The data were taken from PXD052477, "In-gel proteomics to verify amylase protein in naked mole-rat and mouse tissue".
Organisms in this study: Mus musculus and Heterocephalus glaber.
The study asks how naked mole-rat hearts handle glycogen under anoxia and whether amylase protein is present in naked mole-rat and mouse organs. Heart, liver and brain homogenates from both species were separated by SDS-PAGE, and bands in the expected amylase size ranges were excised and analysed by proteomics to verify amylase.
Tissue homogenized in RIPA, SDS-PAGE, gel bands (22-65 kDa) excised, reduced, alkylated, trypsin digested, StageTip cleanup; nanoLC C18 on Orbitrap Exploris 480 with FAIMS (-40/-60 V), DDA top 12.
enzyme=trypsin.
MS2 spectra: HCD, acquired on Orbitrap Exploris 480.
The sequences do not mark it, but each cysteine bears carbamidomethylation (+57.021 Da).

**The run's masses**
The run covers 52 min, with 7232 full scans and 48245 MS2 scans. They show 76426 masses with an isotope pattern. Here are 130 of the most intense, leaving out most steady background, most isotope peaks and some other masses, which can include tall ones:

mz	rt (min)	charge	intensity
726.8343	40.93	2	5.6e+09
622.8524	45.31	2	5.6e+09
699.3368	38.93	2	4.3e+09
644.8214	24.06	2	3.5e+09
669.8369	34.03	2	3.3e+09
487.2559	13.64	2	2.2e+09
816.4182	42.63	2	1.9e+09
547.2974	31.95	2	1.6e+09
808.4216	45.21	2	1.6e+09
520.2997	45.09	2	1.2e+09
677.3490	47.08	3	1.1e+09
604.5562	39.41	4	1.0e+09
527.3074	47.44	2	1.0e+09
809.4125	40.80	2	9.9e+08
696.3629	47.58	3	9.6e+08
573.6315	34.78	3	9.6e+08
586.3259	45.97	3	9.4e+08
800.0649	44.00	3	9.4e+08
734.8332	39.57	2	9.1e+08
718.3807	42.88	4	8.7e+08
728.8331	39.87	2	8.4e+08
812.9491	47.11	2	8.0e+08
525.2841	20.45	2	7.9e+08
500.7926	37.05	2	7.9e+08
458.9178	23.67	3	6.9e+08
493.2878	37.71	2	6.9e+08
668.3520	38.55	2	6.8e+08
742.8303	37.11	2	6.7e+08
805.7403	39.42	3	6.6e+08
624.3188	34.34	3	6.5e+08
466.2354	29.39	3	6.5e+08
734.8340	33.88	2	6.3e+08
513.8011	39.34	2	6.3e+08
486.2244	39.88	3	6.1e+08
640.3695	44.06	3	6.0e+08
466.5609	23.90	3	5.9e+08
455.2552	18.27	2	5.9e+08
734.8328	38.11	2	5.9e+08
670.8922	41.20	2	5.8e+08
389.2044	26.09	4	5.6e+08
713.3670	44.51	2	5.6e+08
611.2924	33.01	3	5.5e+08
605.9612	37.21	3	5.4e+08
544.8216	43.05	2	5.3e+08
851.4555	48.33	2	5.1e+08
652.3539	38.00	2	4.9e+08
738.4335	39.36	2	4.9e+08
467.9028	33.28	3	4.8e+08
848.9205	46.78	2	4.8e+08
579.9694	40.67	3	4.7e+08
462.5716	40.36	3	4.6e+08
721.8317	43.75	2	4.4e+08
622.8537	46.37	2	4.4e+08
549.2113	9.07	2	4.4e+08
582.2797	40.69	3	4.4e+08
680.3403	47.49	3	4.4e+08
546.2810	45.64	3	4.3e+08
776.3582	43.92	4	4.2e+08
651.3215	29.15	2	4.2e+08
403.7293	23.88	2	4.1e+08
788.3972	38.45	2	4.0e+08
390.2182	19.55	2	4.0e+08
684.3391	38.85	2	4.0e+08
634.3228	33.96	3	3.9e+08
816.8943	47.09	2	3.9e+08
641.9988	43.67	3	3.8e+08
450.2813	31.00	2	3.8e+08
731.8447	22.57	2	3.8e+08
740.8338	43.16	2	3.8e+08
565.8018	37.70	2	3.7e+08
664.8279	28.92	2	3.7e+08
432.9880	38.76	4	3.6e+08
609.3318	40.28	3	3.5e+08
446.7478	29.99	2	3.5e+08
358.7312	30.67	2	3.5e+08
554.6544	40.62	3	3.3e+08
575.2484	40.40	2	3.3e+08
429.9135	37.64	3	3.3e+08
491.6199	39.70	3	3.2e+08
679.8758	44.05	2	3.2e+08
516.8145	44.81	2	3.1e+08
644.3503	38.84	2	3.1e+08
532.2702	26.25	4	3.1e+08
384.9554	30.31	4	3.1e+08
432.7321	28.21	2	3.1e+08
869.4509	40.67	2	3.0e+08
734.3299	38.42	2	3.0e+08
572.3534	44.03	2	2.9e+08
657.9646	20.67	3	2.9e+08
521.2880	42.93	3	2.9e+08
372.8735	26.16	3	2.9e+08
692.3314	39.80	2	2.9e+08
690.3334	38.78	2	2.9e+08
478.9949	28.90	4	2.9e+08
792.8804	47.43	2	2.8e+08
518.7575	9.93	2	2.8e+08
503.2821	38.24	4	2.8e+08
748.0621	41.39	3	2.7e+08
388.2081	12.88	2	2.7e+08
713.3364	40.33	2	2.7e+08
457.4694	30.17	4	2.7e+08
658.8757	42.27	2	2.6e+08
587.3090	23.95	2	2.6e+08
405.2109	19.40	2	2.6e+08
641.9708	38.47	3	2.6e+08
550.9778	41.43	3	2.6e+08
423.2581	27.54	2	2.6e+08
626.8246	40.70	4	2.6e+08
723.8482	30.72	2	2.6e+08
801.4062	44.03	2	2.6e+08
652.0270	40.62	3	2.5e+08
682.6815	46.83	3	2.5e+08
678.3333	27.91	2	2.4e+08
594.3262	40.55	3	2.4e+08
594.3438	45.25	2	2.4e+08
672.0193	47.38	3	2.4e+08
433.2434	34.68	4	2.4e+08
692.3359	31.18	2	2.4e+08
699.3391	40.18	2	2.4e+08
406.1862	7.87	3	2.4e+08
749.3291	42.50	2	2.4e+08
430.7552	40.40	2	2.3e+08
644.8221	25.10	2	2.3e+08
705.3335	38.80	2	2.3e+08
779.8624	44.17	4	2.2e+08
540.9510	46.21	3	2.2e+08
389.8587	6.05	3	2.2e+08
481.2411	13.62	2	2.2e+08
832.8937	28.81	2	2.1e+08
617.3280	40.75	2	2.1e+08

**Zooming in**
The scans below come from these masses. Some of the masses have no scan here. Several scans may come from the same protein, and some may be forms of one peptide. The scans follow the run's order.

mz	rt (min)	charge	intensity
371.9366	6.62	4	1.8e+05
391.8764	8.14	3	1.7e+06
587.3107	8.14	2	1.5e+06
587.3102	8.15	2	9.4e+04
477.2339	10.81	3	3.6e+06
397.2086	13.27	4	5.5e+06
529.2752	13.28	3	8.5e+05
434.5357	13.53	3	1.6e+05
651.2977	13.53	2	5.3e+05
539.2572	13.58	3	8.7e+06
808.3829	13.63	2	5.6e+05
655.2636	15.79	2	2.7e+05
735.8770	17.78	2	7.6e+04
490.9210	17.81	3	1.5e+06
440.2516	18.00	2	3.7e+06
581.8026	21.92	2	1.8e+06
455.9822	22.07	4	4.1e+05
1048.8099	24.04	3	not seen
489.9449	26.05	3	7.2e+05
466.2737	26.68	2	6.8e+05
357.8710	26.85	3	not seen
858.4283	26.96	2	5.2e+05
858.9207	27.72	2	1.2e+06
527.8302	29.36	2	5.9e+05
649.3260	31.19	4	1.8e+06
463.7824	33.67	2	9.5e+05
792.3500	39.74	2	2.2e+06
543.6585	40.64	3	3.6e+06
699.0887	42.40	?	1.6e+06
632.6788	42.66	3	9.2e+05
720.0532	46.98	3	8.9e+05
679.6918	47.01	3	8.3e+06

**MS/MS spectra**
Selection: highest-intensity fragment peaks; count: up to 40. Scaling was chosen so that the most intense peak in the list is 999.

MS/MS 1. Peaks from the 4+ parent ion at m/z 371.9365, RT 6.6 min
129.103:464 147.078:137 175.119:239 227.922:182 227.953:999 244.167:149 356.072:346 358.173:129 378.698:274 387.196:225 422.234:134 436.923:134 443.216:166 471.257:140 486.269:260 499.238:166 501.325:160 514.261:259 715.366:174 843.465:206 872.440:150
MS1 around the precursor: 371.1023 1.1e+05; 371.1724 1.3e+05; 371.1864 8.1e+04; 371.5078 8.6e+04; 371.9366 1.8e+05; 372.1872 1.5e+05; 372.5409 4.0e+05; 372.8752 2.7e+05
Match: KNDLEENSSHRR - highly likely, 90%
Matched peaks: y1 +R = 175.119, y6^2 = 378.698, y7^2 +E = 443.216, b3 +KND = 358.173, b4 +L = 471.257

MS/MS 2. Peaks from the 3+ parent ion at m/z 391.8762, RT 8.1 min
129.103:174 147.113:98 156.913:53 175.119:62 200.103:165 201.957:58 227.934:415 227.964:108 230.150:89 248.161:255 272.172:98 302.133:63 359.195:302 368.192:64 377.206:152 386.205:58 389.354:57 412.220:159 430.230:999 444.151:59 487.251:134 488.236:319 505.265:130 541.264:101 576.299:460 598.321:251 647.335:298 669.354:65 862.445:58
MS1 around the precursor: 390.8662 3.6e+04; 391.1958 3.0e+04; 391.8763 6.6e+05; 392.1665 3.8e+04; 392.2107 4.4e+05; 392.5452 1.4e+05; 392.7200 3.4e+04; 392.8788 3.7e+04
Match: KTEAPAAQETK - almost certain, 99%
Matched peaks: y1 +K = 147.113, y2 +T = 248.161, y3 +E = 377.206, y4 +Q = 505.265, y5 +A = 576.299, y6 +A = 647.335, b2 +KT = 230.150, b3 +E = 359.195, b4 +A = 430.230, b6 +PA = 598.321, b7 +A = 669.354, y1-18 = 129.103, y4-18 = 487.251, y4-17 = 488.236, b4-18 = 412.220, parent-17^3 = 386.205, int. AQ = 200.103, int. TEA = 302.133, int. PAAQ = 368.192

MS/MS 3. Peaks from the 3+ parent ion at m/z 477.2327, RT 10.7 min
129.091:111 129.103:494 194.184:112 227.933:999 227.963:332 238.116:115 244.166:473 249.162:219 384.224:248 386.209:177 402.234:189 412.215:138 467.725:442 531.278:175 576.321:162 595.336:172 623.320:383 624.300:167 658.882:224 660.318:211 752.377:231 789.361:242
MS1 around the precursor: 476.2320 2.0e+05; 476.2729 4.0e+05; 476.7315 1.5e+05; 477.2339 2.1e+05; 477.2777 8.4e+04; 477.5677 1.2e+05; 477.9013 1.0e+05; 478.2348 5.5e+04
Match: KAEGPGTEEEGTPK - highly likely, 90%
Matched peaks: y2 +PK = 244.166, y4 +GT = 402.234, y5 +E = 531.278, y6 +E = 660.318, y7 +E = 789.361, b4 = 386.209, y1-18 = 129.103, y4-18 = 384.224, b7-18 = 623.320, b7-17 = 624.300

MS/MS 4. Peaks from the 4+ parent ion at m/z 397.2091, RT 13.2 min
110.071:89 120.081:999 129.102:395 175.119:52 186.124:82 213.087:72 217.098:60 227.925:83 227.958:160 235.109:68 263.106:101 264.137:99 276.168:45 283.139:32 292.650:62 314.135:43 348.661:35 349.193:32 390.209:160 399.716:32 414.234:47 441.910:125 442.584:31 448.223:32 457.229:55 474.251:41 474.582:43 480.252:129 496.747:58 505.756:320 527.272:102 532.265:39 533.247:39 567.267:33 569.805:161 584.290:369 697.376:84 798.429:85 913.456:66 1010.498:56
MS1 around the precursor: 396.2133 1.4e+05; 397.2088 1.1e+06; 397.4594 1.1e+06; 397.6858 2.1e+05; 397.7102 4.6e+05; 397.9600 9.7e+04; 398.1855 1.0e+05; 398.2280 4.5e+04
Match: FDGKKPDTLGHNTR - almost certain, 99%
Matched peaks: y1 +R = 175.119, y2 +T = 276.168, y3 +N = 390.209, y4 +H = 527.272, y4^2 = 264.137, y5 +G = 584.290, y5^2 = 292.650, y6 +L = 697.376, y6^2 = 349.193, y7 +T = 798.429, y7^2 = 399.716, y8 +D = 913.456, y8^2 = 457.229, y9 +P = 1010.498, y9^2 = 505.756, y10^2 +K = 569.805, y12^3 +GK = 441.910, y13^3 +D = 480.252, b2 +FD = 263.106, b4 +GK = 448.223, y5-17 = 567.267, y9-18^2 = 496.747, a2 = 235.109, int. GK = 186.124, int. PD = 213.087, int. PDT = 314.135, imm H = 110.071, imm F = 120.081

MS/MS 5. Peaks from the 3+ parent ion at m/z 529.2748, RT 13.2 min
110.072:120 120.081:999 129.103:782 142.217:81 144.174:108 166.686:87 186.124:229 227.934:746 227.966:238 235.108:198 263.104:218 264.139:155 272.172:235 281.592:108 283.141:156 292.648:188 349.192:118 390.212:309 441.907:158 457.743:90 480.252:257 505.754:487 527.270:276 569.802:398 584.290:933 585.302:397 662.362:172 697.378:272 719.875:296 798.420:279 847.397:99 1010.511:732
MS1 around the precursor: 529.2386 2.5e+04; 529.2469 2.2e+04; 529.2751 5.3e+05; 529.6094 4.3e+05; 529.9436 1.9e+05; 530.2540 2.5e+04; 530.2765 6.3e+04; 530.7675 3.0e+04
The same neutral mass as scan 4, in a different charge state and at about the same time. Recurring here: that scan's y6, y6^2, y7, y9, y9^2, y10^2, y12^3 and y13^3.
Match: FDGKKPDTLGHNTR - almost certain, 99%
Matched peaks: y3 +NTR = 390.212, y4 +H = 527.270, y4^2 = 264.139, y5 +G = 584.290, y5^2 = 292.648, y6 +L = 697.378, y6^2 = 349.192, y7 +T = 798.420, y9 +PD = 1010.511, y9^2 = 505.754, y10^2 +K = 569.802, y12^2 +GK = 662.362, y12^3 = 441.907, y13^2 +D = 719.875, y13^3 = 480.252, b2 +FD = 263.104, a2 = 235.108, int. GK = 186.124, imm H = 110.072, imm F = 120.081

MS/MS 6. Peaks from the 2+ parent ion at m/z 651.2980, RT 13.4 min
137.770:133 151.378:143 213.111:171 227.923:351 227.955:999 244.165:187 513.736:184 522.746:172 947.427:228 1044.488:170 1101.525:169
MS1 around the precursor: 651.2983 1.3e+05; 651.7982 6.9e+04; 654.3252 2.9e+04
Match: AEGPGTEEEGTPK - highly likely, 90%
Matched peaks: y2 +PK = 244.165, y9 = 947.427, y10 +P = 1044.488, y10^2 = 522.746, y11 +G = 1101.525, y10-18^2 = 513.736

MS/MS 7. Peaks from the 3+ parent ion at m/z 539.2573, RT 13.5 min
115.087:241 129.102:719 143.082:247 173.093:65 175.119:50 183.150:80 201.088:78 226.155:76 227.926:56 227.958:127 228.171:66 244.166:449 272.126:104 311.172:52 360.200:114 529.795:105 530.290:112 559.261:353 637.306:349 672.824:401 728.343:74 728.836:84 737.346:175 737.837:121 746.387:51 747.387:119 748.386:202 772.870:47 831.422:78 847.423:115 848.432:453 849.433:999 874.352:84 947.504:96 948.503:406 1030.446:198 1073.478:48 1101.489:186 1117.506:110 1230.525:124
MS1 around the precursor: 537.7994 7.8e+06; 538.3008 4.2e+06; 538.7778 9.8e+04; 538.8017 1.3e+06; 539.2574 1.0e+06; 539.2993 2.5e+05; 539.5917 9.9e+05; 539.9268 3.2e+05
Match: AAEAGVSEGREEGEPK - highly likely, 90%
Matched peaks: y2 +PK = 244.166, y10 = 1117.506, y10^2 = 559.261, y12^2 +GV = 637.306, y13^2 +A = 672.824, y14^2 +E = 737.346, y15^2 +A = 772.870, b2 +AA = 143.082, b3 +E = 272.126, y1-18 = 129.102, y2-18 = 226.155, y14-18^2 = 728.343, y14-17^2 = 728.836, a2 = 115.087

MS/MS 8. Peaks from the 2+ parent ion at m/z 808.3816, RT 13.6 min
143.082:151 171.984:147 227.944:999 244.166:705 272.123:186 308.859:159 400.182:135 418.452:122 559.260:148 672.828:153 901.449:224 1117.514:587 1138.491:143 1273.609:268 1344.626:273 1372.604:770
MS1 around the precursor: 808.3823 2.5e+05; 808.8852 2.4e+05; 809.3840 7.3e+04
Same neutral mass as scan 7, at another charge and at about the same time. The peaks in common include that scan's b2, b3, y2, y10, y10^2 and y13^2.
Match: AAEAGVSEGREEGEPK - highly likely, 90%
Matched peaks: y2 +PK = 244.166, y8 = 901.449, y10 +SE = 1117.514, y10^2 = 559.260, y12 +GV = 1273.609, y13 +A = 1344.626, y13^2 = 672.828, b2 +AA = 143.082, b3 +E = 272.123, b5 +AG = 400.182, b14 = 1372.604

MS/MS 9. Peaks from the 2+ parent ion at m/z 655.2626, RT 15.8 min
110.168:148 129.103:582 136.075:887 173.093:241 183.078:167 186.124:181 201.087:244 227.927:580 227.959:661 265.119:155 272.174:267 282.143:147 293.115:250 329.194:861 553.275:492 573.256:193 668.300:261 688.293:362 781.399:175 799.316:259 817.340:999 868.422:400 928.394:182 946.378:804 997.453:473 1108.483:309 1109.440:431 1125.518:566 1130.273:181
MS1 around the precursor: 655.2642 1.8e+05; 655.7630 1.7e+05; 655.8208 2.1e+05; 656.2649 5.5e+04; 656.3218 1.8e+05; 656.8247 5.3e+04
Match: EAYEEDEDGPR - almost certain, 99%
Matched peaks: y2 +PR = 272.174, y3 +G = 329.194, y5 +ED = 573.256, y6 +D = 688.293, y7 +E = 817.340, y8 +E = 946.378, y9 +Y = 1109.440, b2 +EA = 201.087, y7-18 = 799.316, b2-18 = 183.078, a2 = 173.093, int. YE-28 = 265.119, int. YE = 293.115, imm Y = 136.075

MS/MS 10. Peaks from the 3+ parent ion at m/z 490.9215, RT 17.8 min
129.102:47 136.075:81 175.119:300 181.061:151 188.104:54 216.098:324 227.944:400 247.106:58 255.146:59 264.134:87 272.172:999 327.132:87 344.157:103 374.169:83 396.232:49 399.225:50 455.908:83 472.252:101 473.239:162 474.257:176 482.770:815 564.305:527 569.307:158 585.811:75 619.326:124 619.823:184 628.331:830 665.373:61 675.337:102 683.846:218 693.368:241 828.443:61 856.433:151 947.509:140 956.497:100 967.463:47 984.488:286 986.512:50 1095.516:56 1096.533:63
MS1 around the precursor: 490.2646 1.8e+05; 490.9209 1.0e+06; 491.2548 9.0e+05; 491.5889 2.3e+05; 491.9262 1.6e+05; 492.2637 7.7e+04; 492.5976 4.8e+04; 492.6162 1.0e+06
Match: SQQYPAARPAEPR - almost certain, 99%
Matched peaks: y1 +R = 175.119, y2 +P = 272.172, y4 +AE = 472.252, y5 +P = 569.307, y9^2 = 482.770, y10^2 +Y = 564.305, y11^2 +Q = 628.331, b2 +SQ = 216.098, b3 +Q = 344.157, y2-17 = 255.146, y9-17 = 947.509, y9-17^2 = 474.257, y11-18^2 = 619.326, y11-17^2 = 619.823, y12-17^2 = 683.846, b3-17 = 327.132, a2 = 188.104, imm Y = 136.075

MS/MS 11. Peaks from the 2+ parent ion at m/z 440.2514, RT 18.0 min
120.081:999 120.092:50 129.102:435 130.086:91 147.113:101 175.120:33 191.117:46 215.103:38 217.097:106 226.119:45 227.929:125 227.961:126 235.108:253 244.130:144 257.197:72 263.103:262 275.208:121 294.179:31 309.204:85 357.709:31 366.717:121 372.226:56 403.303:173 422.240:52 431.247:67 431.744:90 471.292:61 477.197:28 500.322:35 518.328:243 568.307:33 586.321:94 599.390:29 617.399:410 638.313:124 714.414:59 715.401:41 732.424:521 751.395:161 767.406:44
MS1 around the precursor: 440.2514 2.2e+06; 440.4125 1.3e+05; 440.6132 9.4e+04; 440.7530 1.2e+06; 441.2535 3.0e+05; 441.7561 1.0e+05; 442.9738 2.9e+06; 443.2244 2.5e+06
Match: KLSEAGFK - more likely than not, 80%
Matched peaks: y1 +K = 147.113, y2 +F = 294.179, y4 +AG = 422.240, y6 +SE = 638.313, y7 +L = 751.395, b6 = 586.321, y1-18 = 129.102, y1-17 = 130.086, b6-18 = 568.307, parent-18^2 = 431.247, parent-17^2 = 431.744, imm F = 120.081

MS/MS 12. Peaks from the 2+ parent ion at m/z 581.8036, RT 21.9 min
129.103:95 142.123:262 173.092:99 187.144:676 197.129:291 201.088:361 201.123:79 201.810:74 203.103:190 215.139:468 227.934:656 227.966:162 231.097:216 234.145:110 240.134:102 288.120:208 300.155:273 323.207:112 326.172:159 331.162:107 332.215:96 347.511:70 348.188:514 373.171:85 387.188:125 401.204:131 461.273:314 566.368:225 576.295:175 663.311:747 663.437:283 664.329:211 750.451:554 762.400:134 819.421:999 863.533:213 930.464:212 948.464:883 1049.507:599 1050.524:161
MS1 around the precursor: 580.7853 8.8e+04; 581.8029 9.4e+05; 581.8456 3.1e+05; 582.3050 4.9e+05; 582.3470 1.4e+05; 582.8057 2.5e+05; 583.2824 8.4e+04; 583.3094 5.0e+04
Match: ITEGVSDINSK - almost certain, 99%
Matched peaks: y2 +SK = 234.145, y3 +N = 348.188, y4 +I = 461.273, y5 +D = 576.295, y7 +VS = 762.400, y8 +G = 819.421, y9 +E = 948.464, y10 +T = 1049.507, b2 +IT = 215.139, b4 +EG = 401.204, y1-18 = 129.103, y3-17 = 331.162, b2-18 = 197.129, b3-18 = 326.172, a2 = 187.144, int. TE-28 = 203.103, int. TE = 231.097, int. TEG = 288.120, int. EGVS = 373.171, int. TEGV = 387.188

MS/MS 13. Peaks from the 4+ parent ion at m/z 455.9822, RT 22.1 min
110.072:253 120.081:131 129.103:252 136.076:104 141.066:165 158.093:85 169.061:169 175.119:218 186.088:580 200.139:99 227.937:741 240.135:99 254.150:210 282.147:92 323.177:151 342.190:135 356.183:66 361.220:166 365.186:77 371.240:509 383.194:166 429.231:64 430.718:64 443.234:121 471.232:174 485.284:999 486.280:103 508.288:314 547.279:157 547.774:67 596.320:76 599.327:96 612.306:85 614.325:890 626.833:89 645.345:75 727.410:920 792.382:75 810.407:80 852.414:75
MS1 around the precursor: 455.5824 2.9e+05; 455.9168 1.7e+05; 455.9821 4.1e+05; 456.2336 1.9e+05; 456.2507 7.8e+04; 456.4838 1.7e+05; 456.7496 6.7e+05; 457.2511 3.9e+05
Match: RGQEKEGVEYHFVSR - almost certain, 99%
Matched peaks: y1 +R = 175.119, y3 +VS = 361.220, y4 +F = 508.288, y5 +H = 645.345, y5^2 = 323.177, y9^2 = 547.279, y9^3 = 365.186, b3 +RGQ = 342.190, b4 +E = 471.232, b5 +K = 599.327, y1-17 = 158.093, a4 = 443.234, imm H = 110.072, imm F = 120.081, imm Y = 136.076
Another precursor seems to contribute: ANLENPVR, charge 2, m/z 456.75; its peaks: b2 = 186.088, y3 = 371.240, y4 = 485.284, y5 = 614.325, y6 = 727.410

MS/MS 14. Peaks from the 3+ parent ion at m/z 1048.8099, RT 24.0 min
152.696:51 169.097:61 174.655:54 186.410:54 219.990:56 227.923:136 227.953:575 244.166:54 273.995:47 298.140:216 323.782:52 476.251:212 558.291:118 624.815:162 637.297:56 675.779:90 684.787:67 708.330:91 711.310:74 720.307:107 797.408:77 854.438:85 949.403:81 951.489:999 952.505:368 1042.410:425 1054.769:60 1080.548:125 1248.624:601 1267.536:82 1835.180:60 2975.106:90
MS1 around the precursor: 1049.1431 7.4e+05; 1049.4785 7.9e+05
Match: SSEGASEGHAEPGATAAEQEPAEPGPAAGGEAPK - highly likely, 90%
Matched peaks: y2 +PK = 244.166, y6 = 558.291, y10 = 854.438, y11 +P = 951.489, y11^2 = 476.251, y14 +PAE = 1248.624, y14^2 = 624.815, b11 = 1042.410, b15^2 = 684.787, b16^2 +A = 720.307, b15-18^2 = 675.779, int. PA = 169.097, int. AEP = 298.140

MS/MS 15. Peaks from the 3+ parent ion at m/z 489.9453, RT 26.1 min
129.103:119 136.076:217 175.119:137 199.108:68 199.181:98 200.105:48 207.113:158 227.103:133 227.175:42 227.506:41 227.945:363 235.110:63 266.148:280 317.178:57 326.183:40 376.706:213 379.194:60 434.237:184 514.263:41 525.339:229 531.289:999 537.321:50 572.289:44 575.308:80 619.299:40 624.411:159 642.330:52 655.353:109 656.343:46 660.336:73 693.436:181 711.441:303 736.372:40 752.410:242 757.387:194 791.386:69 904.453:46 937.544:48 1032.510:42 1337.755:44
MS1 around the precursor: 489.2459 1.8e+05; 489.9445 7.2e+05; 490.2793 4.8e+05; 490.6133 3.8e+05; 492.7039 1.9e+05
Match: KPVSIVSPEPGTTR - almost certain, 99%
Matched peaks: y1 +R = 175.119, y4 +GTT = 434.237, y5 +P = 531.289, y5^2 = 266.148, y6 +E = 660.336, y7 +P = 757.387, y7^2 = 379.194, b5 = 525.339, b6 +V = 624.411, b7 +S = 711.441, b9 +PE = 937.544, y5-17 = 514.263, y6-18 = 642.330, b7-18 = 693.436, int. PE-28 = 199.108, int. PE = 227.103

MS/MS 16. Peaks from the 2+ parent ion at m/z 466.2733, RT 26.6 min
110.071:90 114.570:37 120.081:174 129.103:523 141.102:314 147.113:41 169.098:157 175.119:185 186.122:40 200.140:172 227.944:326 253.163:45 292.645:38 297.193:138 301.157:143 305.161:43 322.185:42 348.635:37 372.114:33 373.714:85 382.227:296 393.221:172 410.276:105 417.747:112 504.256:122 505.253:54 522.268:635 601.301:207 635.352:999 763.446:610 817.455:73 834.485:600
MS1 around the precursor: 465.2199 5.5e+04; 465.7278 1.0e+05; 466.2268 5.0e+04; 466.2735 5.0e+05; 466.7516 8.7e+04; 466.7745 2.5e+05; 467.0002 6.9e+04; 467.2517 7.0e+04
Match: PAKIEAFR - almost certain, 99%
Matched peaks: y1 +R = 175.119, y2 +F = 322.185, y3 +A = 393.221, y4 +E = 522.268, y5 +I = 635.352, y6 +K = 763.446, y6^2 = 382.227, y7 +A = 834.485, y7^2 = 417.747, b2 +PA = 169.098, b3 +K = 297.193, b4 +I = 410.276, y2-17 = 305.161, y4-18 = 504.256, y6-17^2 = 373.714, y7-17 = 817.455, a2 = 141.102, int. AK = 200.140, imm F = 120.081

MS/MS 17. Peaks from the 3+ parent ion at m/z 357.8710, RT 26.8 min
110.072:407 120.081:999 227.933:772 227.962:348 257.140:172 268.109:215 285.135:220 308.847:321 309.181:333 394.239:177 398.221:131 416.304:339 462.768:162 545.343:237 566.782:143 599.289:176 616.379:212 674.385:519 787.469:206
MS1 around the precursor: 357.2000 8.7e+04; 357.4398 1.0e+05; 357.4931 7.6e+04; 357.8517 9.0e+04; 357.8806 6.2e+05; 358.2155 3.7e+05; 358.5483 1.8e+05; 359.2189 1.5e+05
Match: FHLEELRK - almost certain, 99%
Matched peaks: y3 +LRK = 416.304, y4 +E = 545.343, y5 +E = 674.385, y6 +L = 787.469, y6^2 = 394.239, y7^2 +H = 462.768, y7^3 = 308.847, b2 +FH = 285.135, b3 +L = 398.221, a2 = 257.140, imm H = 110.072, imm F = 120.081, y7^3 isotope = 309.181

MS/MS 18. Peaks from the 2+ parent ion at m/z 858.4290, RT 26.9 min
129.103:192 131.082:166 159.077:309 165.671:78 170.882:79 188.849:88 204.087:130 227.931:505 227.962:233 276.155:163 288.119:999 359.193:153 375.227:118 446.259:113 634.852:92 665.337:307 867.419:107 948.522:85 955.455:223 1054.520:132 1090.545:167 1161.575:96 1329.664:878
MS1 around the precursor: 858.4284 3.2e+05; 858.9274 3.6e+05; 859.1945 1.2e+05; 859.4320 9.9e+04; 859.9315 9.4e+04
Match: SAEVPAANSDQTVAVKE - almost certain, 99%
Matched peaks: y2 +KE = 276.155, y3 +V = 375.227, y4 +A = 446.259, y10 = 1090.545, y11 +A = 1161.575, y13 +PA = 1329.664, y13^2 = 665.337, b2 +SA = 159.077, b3 +E = 288.119, a2 = 131.082

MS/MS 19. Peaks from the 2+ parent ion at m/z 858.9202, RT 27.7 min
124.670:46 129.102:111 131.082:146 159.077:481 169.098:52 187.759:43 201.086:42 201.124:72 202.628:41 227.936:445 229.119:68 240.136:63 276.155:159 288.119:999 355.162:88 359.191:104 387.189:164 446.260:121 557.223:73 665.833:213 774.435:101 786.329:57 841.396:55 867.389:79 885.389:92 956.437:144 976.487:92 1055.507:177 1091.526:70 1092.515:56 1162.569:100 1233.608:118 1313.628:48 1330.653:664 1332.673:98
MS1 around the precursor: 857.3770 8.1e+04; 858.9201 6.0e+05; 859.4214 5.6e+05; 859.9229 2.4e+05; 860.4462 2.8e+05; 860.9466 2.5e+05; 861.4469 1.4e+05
Against scan 18, the neutral mass is about 0.98 Da heavier. Shared peaks include that scan's b2, b3, y2 and y4. Moved by the same mass, divided by the ion's charge: scan 18's y10 to 1091.526, y11 to 1162.569, y13 to 1330.653, y13^2 to 665.833.
Match: SAEVPAAN(+0.98)SDQTVAVKE - highly likely, 95%
Matched peaks: y2 +KE = 276.155, y4 +AV = 446.260, y7 +QTV = 774.435, y9 +SD = 976.487, y10 +N(+0.98) = 1091.526, y11 +A = 1162.569, y12 +A = 1233.608, y13 +P = 1330.653, y13^2 = 665.833, b2 +SA = 159.077, b3 +E = 288.119, b4 +V = 387.189, y13-17 = 1313.628, a2 = 131.082, a4 = 359.191, int. PA = 169.098, int. AE = 201.086, int. TV = 201.124, int. EV = 229.119, int. PAA = 240.136, int. PAAN(+0.98) = 355.162, int. PAAN(+0.98)SD = 557.223

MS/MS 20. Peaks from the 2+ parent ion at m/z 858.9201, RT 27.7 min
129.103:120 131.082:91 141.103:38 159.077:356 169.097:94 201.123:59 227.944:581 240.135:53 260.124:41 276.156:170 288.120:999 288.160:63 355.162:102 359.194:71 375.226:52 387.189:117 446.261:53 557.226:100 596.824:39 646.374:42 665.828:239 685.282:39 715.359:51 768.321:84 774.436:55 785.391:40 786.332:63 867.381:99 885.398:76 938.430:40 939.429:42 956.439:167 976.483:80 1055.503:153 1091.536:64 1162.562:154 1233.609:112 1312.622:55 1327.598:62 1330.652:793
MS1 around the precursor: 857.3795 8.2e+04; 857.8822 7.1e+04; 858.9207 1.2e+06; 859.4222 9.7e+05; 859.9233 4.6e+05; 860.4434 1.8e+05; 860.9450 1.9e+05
The same precursor as scan 19 and at about the same time. The peaks in common include scan 19's y4, y7, y9, y10, y11, y12, y13 and y13^2.
Match: SAEVPAAN(+0.98)SDQTVAVKE - almost certain, 98%
Matched peaks: y2 +KE = 276.156, y3 +V = 375.226, y4 +A = 446.261, y6 +TV = 646.374, y7 +Q = 774.436, y9 +SD = 976.483, y10 +N(+0.98) = 1091.536, y11 +A = 1162.562, y12 +A = 1233.609, y13 +P = 1330.652, y13^2 = 665.828, y14^2 +V = 715.359, b2 +SA = 159.077, b3 +E = 288.120, b4 +V = 387.189, b16^2 = 785.391, a2 = 131.082, a3 = 260.124, a4 = 359.194, int. PA-28 = 141.103, int. PA = 169.097, int. TV = 201.123, int. PAA = 240.135, int. PAAN(+0.98) = 355.162

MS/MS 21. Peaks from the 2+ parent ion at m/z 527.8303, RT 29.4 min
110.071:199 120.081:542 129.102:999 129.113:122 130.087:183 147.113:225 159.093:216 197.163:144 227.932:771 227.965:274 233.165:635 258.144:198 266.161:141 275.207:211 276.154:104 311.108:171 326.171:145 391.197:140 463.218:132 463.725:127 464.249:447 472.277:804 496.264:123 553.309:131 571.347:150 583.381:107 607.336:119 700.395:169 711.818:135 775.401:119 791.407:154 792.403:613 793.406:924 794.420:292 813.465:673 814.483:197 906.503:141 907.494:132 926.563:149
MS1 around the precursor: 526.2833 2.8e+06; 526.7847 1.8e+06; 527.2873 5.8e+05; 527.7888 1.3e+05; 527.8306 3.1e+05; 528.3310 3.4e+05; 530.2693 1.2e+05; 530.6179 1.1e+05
Match: KIIEVPVEK - almost certain, 99%
Matched peaks: y1 +K = 147.113, y2 +E = 276.154, y4 +PV = 472.277, y5 +V = 571.347, y6 +E = 700.395, y7 +I = 813.465, y8 +I = 926.563, b5 = 583.381, y1-18 = 129.102, y1-17 = 130.087, y2-18 = 258.144, int. EVP = 326.171

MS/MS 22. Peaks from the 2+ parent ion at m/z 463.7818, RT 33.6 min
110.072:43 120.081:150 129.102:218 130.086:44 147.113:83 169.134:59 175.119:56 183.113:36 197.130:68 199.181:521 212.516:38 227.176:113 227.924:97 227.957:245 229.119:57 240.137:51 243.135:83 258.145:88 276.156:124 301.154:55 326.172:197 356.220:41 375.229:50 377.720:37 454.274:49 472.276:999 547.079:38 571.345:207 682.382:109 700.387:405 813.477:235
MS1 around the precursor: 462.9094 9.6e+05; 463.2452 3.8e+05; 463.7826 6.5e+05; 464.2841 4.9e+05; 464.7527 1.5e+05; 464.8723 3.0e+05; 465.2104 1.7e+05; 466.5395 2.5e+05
Compared with scan 21, the neutral mass is about 128.10 Da lighter. Shared peaks include that scan's y1, y2, y4, y5, y6 and y7.
Match: IIEVPVEK - almost certain, 99%
Matched peaks: y1 +K = 147.113, y2 +E = 276.156, y3 +V = 375.229, y4 +P = 472.276, y5 +V = 571.345, y6 +E = 700.387, y7 +I = 813.477, b2 +II = 227.176, b3 +E = 356.220, y1-18 = 129.102, y1-17 = 130.086, y2-18 = 258.145, y4-18 = 454.274, y6-18 = 682.382, a2 = 199.181, int. VP-28 = 169.134, int. VP = 197.130, int. EV = 229.119, int. IE = 243.135, int. EVP = 326.172

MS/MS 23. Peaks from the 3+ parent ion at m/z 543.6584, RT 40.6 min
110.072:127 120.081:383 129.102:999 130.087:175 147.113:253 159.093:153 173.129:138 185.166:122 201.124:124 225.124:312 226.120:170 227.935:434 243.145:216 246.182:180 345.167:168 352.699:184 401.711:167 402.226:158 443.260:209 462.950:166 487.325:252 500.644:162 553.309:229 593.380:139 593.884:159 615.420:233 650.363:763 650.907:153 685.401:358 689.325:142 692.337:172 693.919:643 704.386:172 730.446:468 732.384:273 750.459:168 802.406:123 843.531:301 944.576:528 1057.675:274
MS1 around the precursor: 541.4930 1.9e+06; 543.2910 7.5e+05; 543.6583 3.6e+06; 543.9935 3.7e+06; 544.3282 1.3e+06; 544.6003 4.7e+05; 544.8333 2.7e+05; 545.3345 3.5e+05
Match: (+42.01)-SLSNKLTLDKLQVK - almost certain, 99%
Matched peaks: y1 +K = 147.113, y2 +V = 246.182, y4 +LQ = 487.325, y5 +K = 615.420, y6 +D = 730.446, y7 +L = 843.531, y8 +T = 944.576, y9 +L = 1057.675, y10^2 +K = 593.380, y12^2 +SN = 693.919, y12^3 = 462.950, y13^2 +L = 750.459, y13^3 = 500.644, y1-18 = 129.102, y1-17 = 130.087, b2-18 = 225.124, int. LS-28 = 173.129, int. LS = 201.124, int. NK = 243.145, int. LSNK = 443.260, y10^2 isotope = 593.884

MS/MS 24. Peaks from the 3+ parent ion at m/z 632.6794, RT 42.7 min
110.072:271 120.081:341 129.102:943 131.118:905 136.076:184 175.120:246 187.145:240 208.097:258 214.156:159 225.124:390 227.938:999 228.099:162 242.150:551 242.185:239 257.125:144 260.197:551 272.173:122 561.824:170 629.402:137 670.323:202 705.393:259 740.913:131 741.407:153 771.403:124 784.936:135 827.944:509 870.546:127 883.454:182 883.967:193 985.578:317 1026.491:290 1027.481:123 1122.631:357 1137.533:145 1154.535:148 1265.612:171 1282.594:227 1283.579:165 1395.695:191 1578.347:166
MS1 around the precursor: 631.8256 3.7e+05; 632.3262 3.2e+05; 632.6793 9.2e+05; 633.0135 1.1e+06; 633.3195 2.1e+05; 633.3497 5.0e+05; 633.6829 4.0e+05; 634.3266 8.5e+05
Match: LQSSASSIHDLQQQLKL - almost certain, 99%
Matched peaks: y2 +KL = 260.197, y3^2 +L = 187.145, y5 +QQ = 629.402, y7 +LQ = 870.546, y8 +D = 985.578, y9 +H = 1122.631, y9^2 = 561.824, y12^2 +SSI = 705.393, y13^2 +A = 740.913, y15^2 +SS = 827.944, b2 +LQ = 242.150, b10 = 1026.491, b13 +LQQ = 1395.695, y16-17^2 = 883.454, b2-17 = 225.124, a2 = 214.156, int. QQ = 257.125, imm H = 110.072

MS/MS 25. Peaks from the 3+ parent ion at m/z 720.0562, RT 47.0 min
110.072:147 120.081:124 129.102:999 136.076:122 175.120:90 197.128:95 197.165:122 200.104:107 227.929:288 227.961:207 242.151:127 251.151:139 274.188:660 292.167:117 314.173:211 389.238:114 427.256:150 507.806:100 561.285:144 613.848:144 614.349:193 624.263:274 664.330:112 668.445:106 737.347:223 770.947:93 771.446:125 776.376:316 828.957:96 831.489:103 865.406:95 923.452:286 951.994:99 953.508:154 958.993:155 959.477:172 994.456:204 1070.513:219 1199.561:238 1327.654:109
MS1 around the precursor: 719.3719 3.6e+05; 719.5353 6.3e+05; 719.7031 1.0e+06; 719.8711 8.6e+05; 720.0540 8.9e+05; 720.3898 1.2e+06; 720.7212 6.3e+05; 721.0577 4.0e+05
Match: KIAELIYKEFFSQGDLEK - almost certain, 99%
Matched peaks: y3 +LEK = 389.238, y5 +GD = 561.285, y7 +SQ = 776.376, y8 +F = 923.452, y9 +F = 1070.513, y10 +E = 1199.561, y11 +K = 1327.654, y11^2 = 664.330, y16^2 = 958.993, b6 = 668.445, b7 +Y = 831.489, y1-18 = 129.102, y12-17^2 = 737.347, int. IAE = 314.173, int. IAEL = 427.256, imm F = 120.081, imm Y = 136.076

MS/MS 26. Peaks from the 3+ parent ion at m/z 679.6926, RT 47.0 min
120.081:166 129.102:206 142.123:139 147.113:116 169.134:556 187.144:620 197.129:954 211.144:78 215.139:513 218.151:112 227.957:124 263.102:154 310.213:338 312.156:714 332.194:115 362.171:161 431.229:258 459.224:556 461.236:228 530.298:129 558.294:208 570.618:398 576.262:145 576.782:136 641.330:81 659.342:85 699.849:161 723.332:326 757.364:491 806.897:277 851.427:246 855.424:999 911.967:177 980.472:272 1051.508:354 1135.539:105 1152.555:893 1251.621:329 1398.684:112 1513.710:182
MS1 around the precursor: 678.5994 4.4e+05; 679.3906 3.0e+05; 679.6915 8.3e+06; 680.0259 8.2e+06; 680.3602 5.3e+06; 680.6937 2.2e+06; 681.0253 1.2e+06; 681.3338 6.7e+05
Match: ITLPVDFVTAEKFDENAK - almost certain, 99%
Matched peaks: y1 +K = 147.113, y2 +A = 218.151, y3 +N = 332.194, y4 +E = 461.236, y5 +D = 576.262, y6 +F = 723.332, y6^2 = 362.171, y7 +K = 851.427, y8 +E = 980.472, y9 +A = 1051.508, y10 +T = 1152.555, y10^2 = 576.782, y11 +V = 1251.621, y12 +F = 1398.684, y12^2 = 699.849, y13 +D = 1513.710, y13^2 = 757.364, y14^2 +V = 806.897, y15^2 +P = 855.424, y15^3 = 570.618, y16^2 +L = 911.967, b2 +IT = 215.139, y1-18 = 129.102, y10-17 = 1135.539, b2-18 = 197.129, b3-18 = 310.213, a2 = 187.144, int. LP = 211.144, int. DF = 263.102, int. PVD = 312.156, int. PVDF = 459.224, int. PVDFV = 558.294, int. PVDFVT = 659.342, imm F = 120.081

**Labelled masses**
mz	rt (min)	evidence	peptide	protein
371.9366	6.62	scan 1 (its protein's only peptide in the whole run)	KNDLEENSSHRR	LRPPRC (rests on one peptide)
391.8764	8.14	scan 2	KTEAPAAQETK	Basp1
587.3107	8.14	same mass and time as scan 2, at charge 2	KTEAPAAQETK	Basp1
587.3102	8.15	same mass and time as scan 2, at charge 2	KTEAPAAQETK	Basp1
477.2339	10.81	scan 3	KAEGPGTEEEGTPK	Basp1
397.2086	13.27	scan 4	FDGKKPDTLGHNTR	UDP-glucuronosyltransferase (G5BGC7)
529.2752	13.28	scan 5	FDGKKPDTLGHNTR	UDP-glucuronosyltransferase (G5BGC7)
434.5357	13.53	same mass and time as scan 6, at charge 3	AEGPGTEEEGTPK	Basp1
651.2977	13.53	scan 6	AEGPGTEEEGTPK	Basp1
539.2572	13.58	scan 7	AAEAGVSEGREEGEPK	Basp1
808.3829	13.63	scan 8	AAEAGVSEGREEGEPK	Basp1
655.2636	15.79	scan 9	EAYEEDEDGPR	Dnaja4
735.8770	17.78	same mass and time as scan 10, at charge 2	SQQYPAARPAEPR	Pde2a
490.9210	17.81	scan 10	SQQYPAARPAEPR	Pde2a
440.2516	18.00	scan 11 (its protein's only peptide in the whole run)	KLSEAGFK (uncertain)	Wdr47, if the peptide is right (rests on one peptide)
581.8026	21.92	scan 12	ITEGVSDINSK	Ubiquitin-conjugating enzyme E2 variant 3 (G5AKA0)
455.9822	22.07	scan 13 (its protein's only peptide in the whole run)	RGQEKEGVEYHFVSR	Mpp3 (rests on one peptide)
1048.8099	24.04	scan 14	SSEGASEGHAEPGATAAEQEPAEPGPAAGGEAPK	Basp1
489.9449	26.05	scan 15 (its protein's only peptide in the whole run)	KPVSIVSPEPGTTR	Gtpbp3 (rests on one peptide)
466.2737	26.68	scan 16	PAKIEAFR	PGK1
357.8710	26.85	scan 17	FHLEELRK	Atxn2l
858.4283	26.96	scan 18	SAEVPAANSDQTVAVKE	Basp1
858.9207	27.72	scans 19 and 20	SAEVPAAN(+0.98)SDQTVAVKE	Basp1
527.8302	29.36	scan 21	KIIEVPVEK	Dnaja4
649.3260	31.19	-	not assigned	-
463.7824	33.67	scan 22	IIEVPVEK	Dnaja4
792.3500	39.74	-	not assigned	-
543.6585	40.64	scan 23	(+42.01)-SLSNKLTLDKLQVK	PGK1
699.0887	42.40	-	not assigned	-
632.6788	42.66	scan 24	LQSSASSIHDLQQQLKL	Ubiquitin-conjugating enzyme E2 variant 3 (G5AKA0)
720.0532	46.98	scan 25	KIAELIYKEFFSQGDLEK	Pde2a
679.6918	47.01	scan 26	ITLPVDFVTAEKFDENAK	PGK1

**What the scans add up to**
- Scans 2, 3, 6, 7, 8, 14, 18, 19 and 20: 6 peptides of Brain acid soluble protein 1 (Basp1, A0AAX6T1B8, Heterocephalus glaber). These scans cover residues 51-64, 121-181 and 224-240 of its 240 residues.
- Scans 9, 21 and 22: 3 peptides of DnaJ homolog subfamily A member 4 isoform X1 (Dnaja4, A0AAX6QBF3, Heterocephalus glaber). These scans cover residues 207-215 and 379-389 of its 397 residues.
- Scans 10 and 25: 2 peptides of cGMP-dependent 3',5'-cyclic phosphodiesterase (Pde2a, Q922S4, Mus musculus). These scans cover residues 13-25 and 820-837 of its 939 residues.
- Scans 12 and 24: 2 peptides of Ubiquitin-conjugating enzyme E2 variant 3 (GW7_11625, G5AKA0, Heterocephalus glaber). These scans cover residues 239-249 and 531-547 of its 547 residues.
- Scans 16, 23 and 26: 3 peptides of Phosphoglycerate kinase (PGK1, G5ALF6, Heterocephalus glaber). These scans cover residues 2-15, 144-151 and 280-297 of its 417 residues.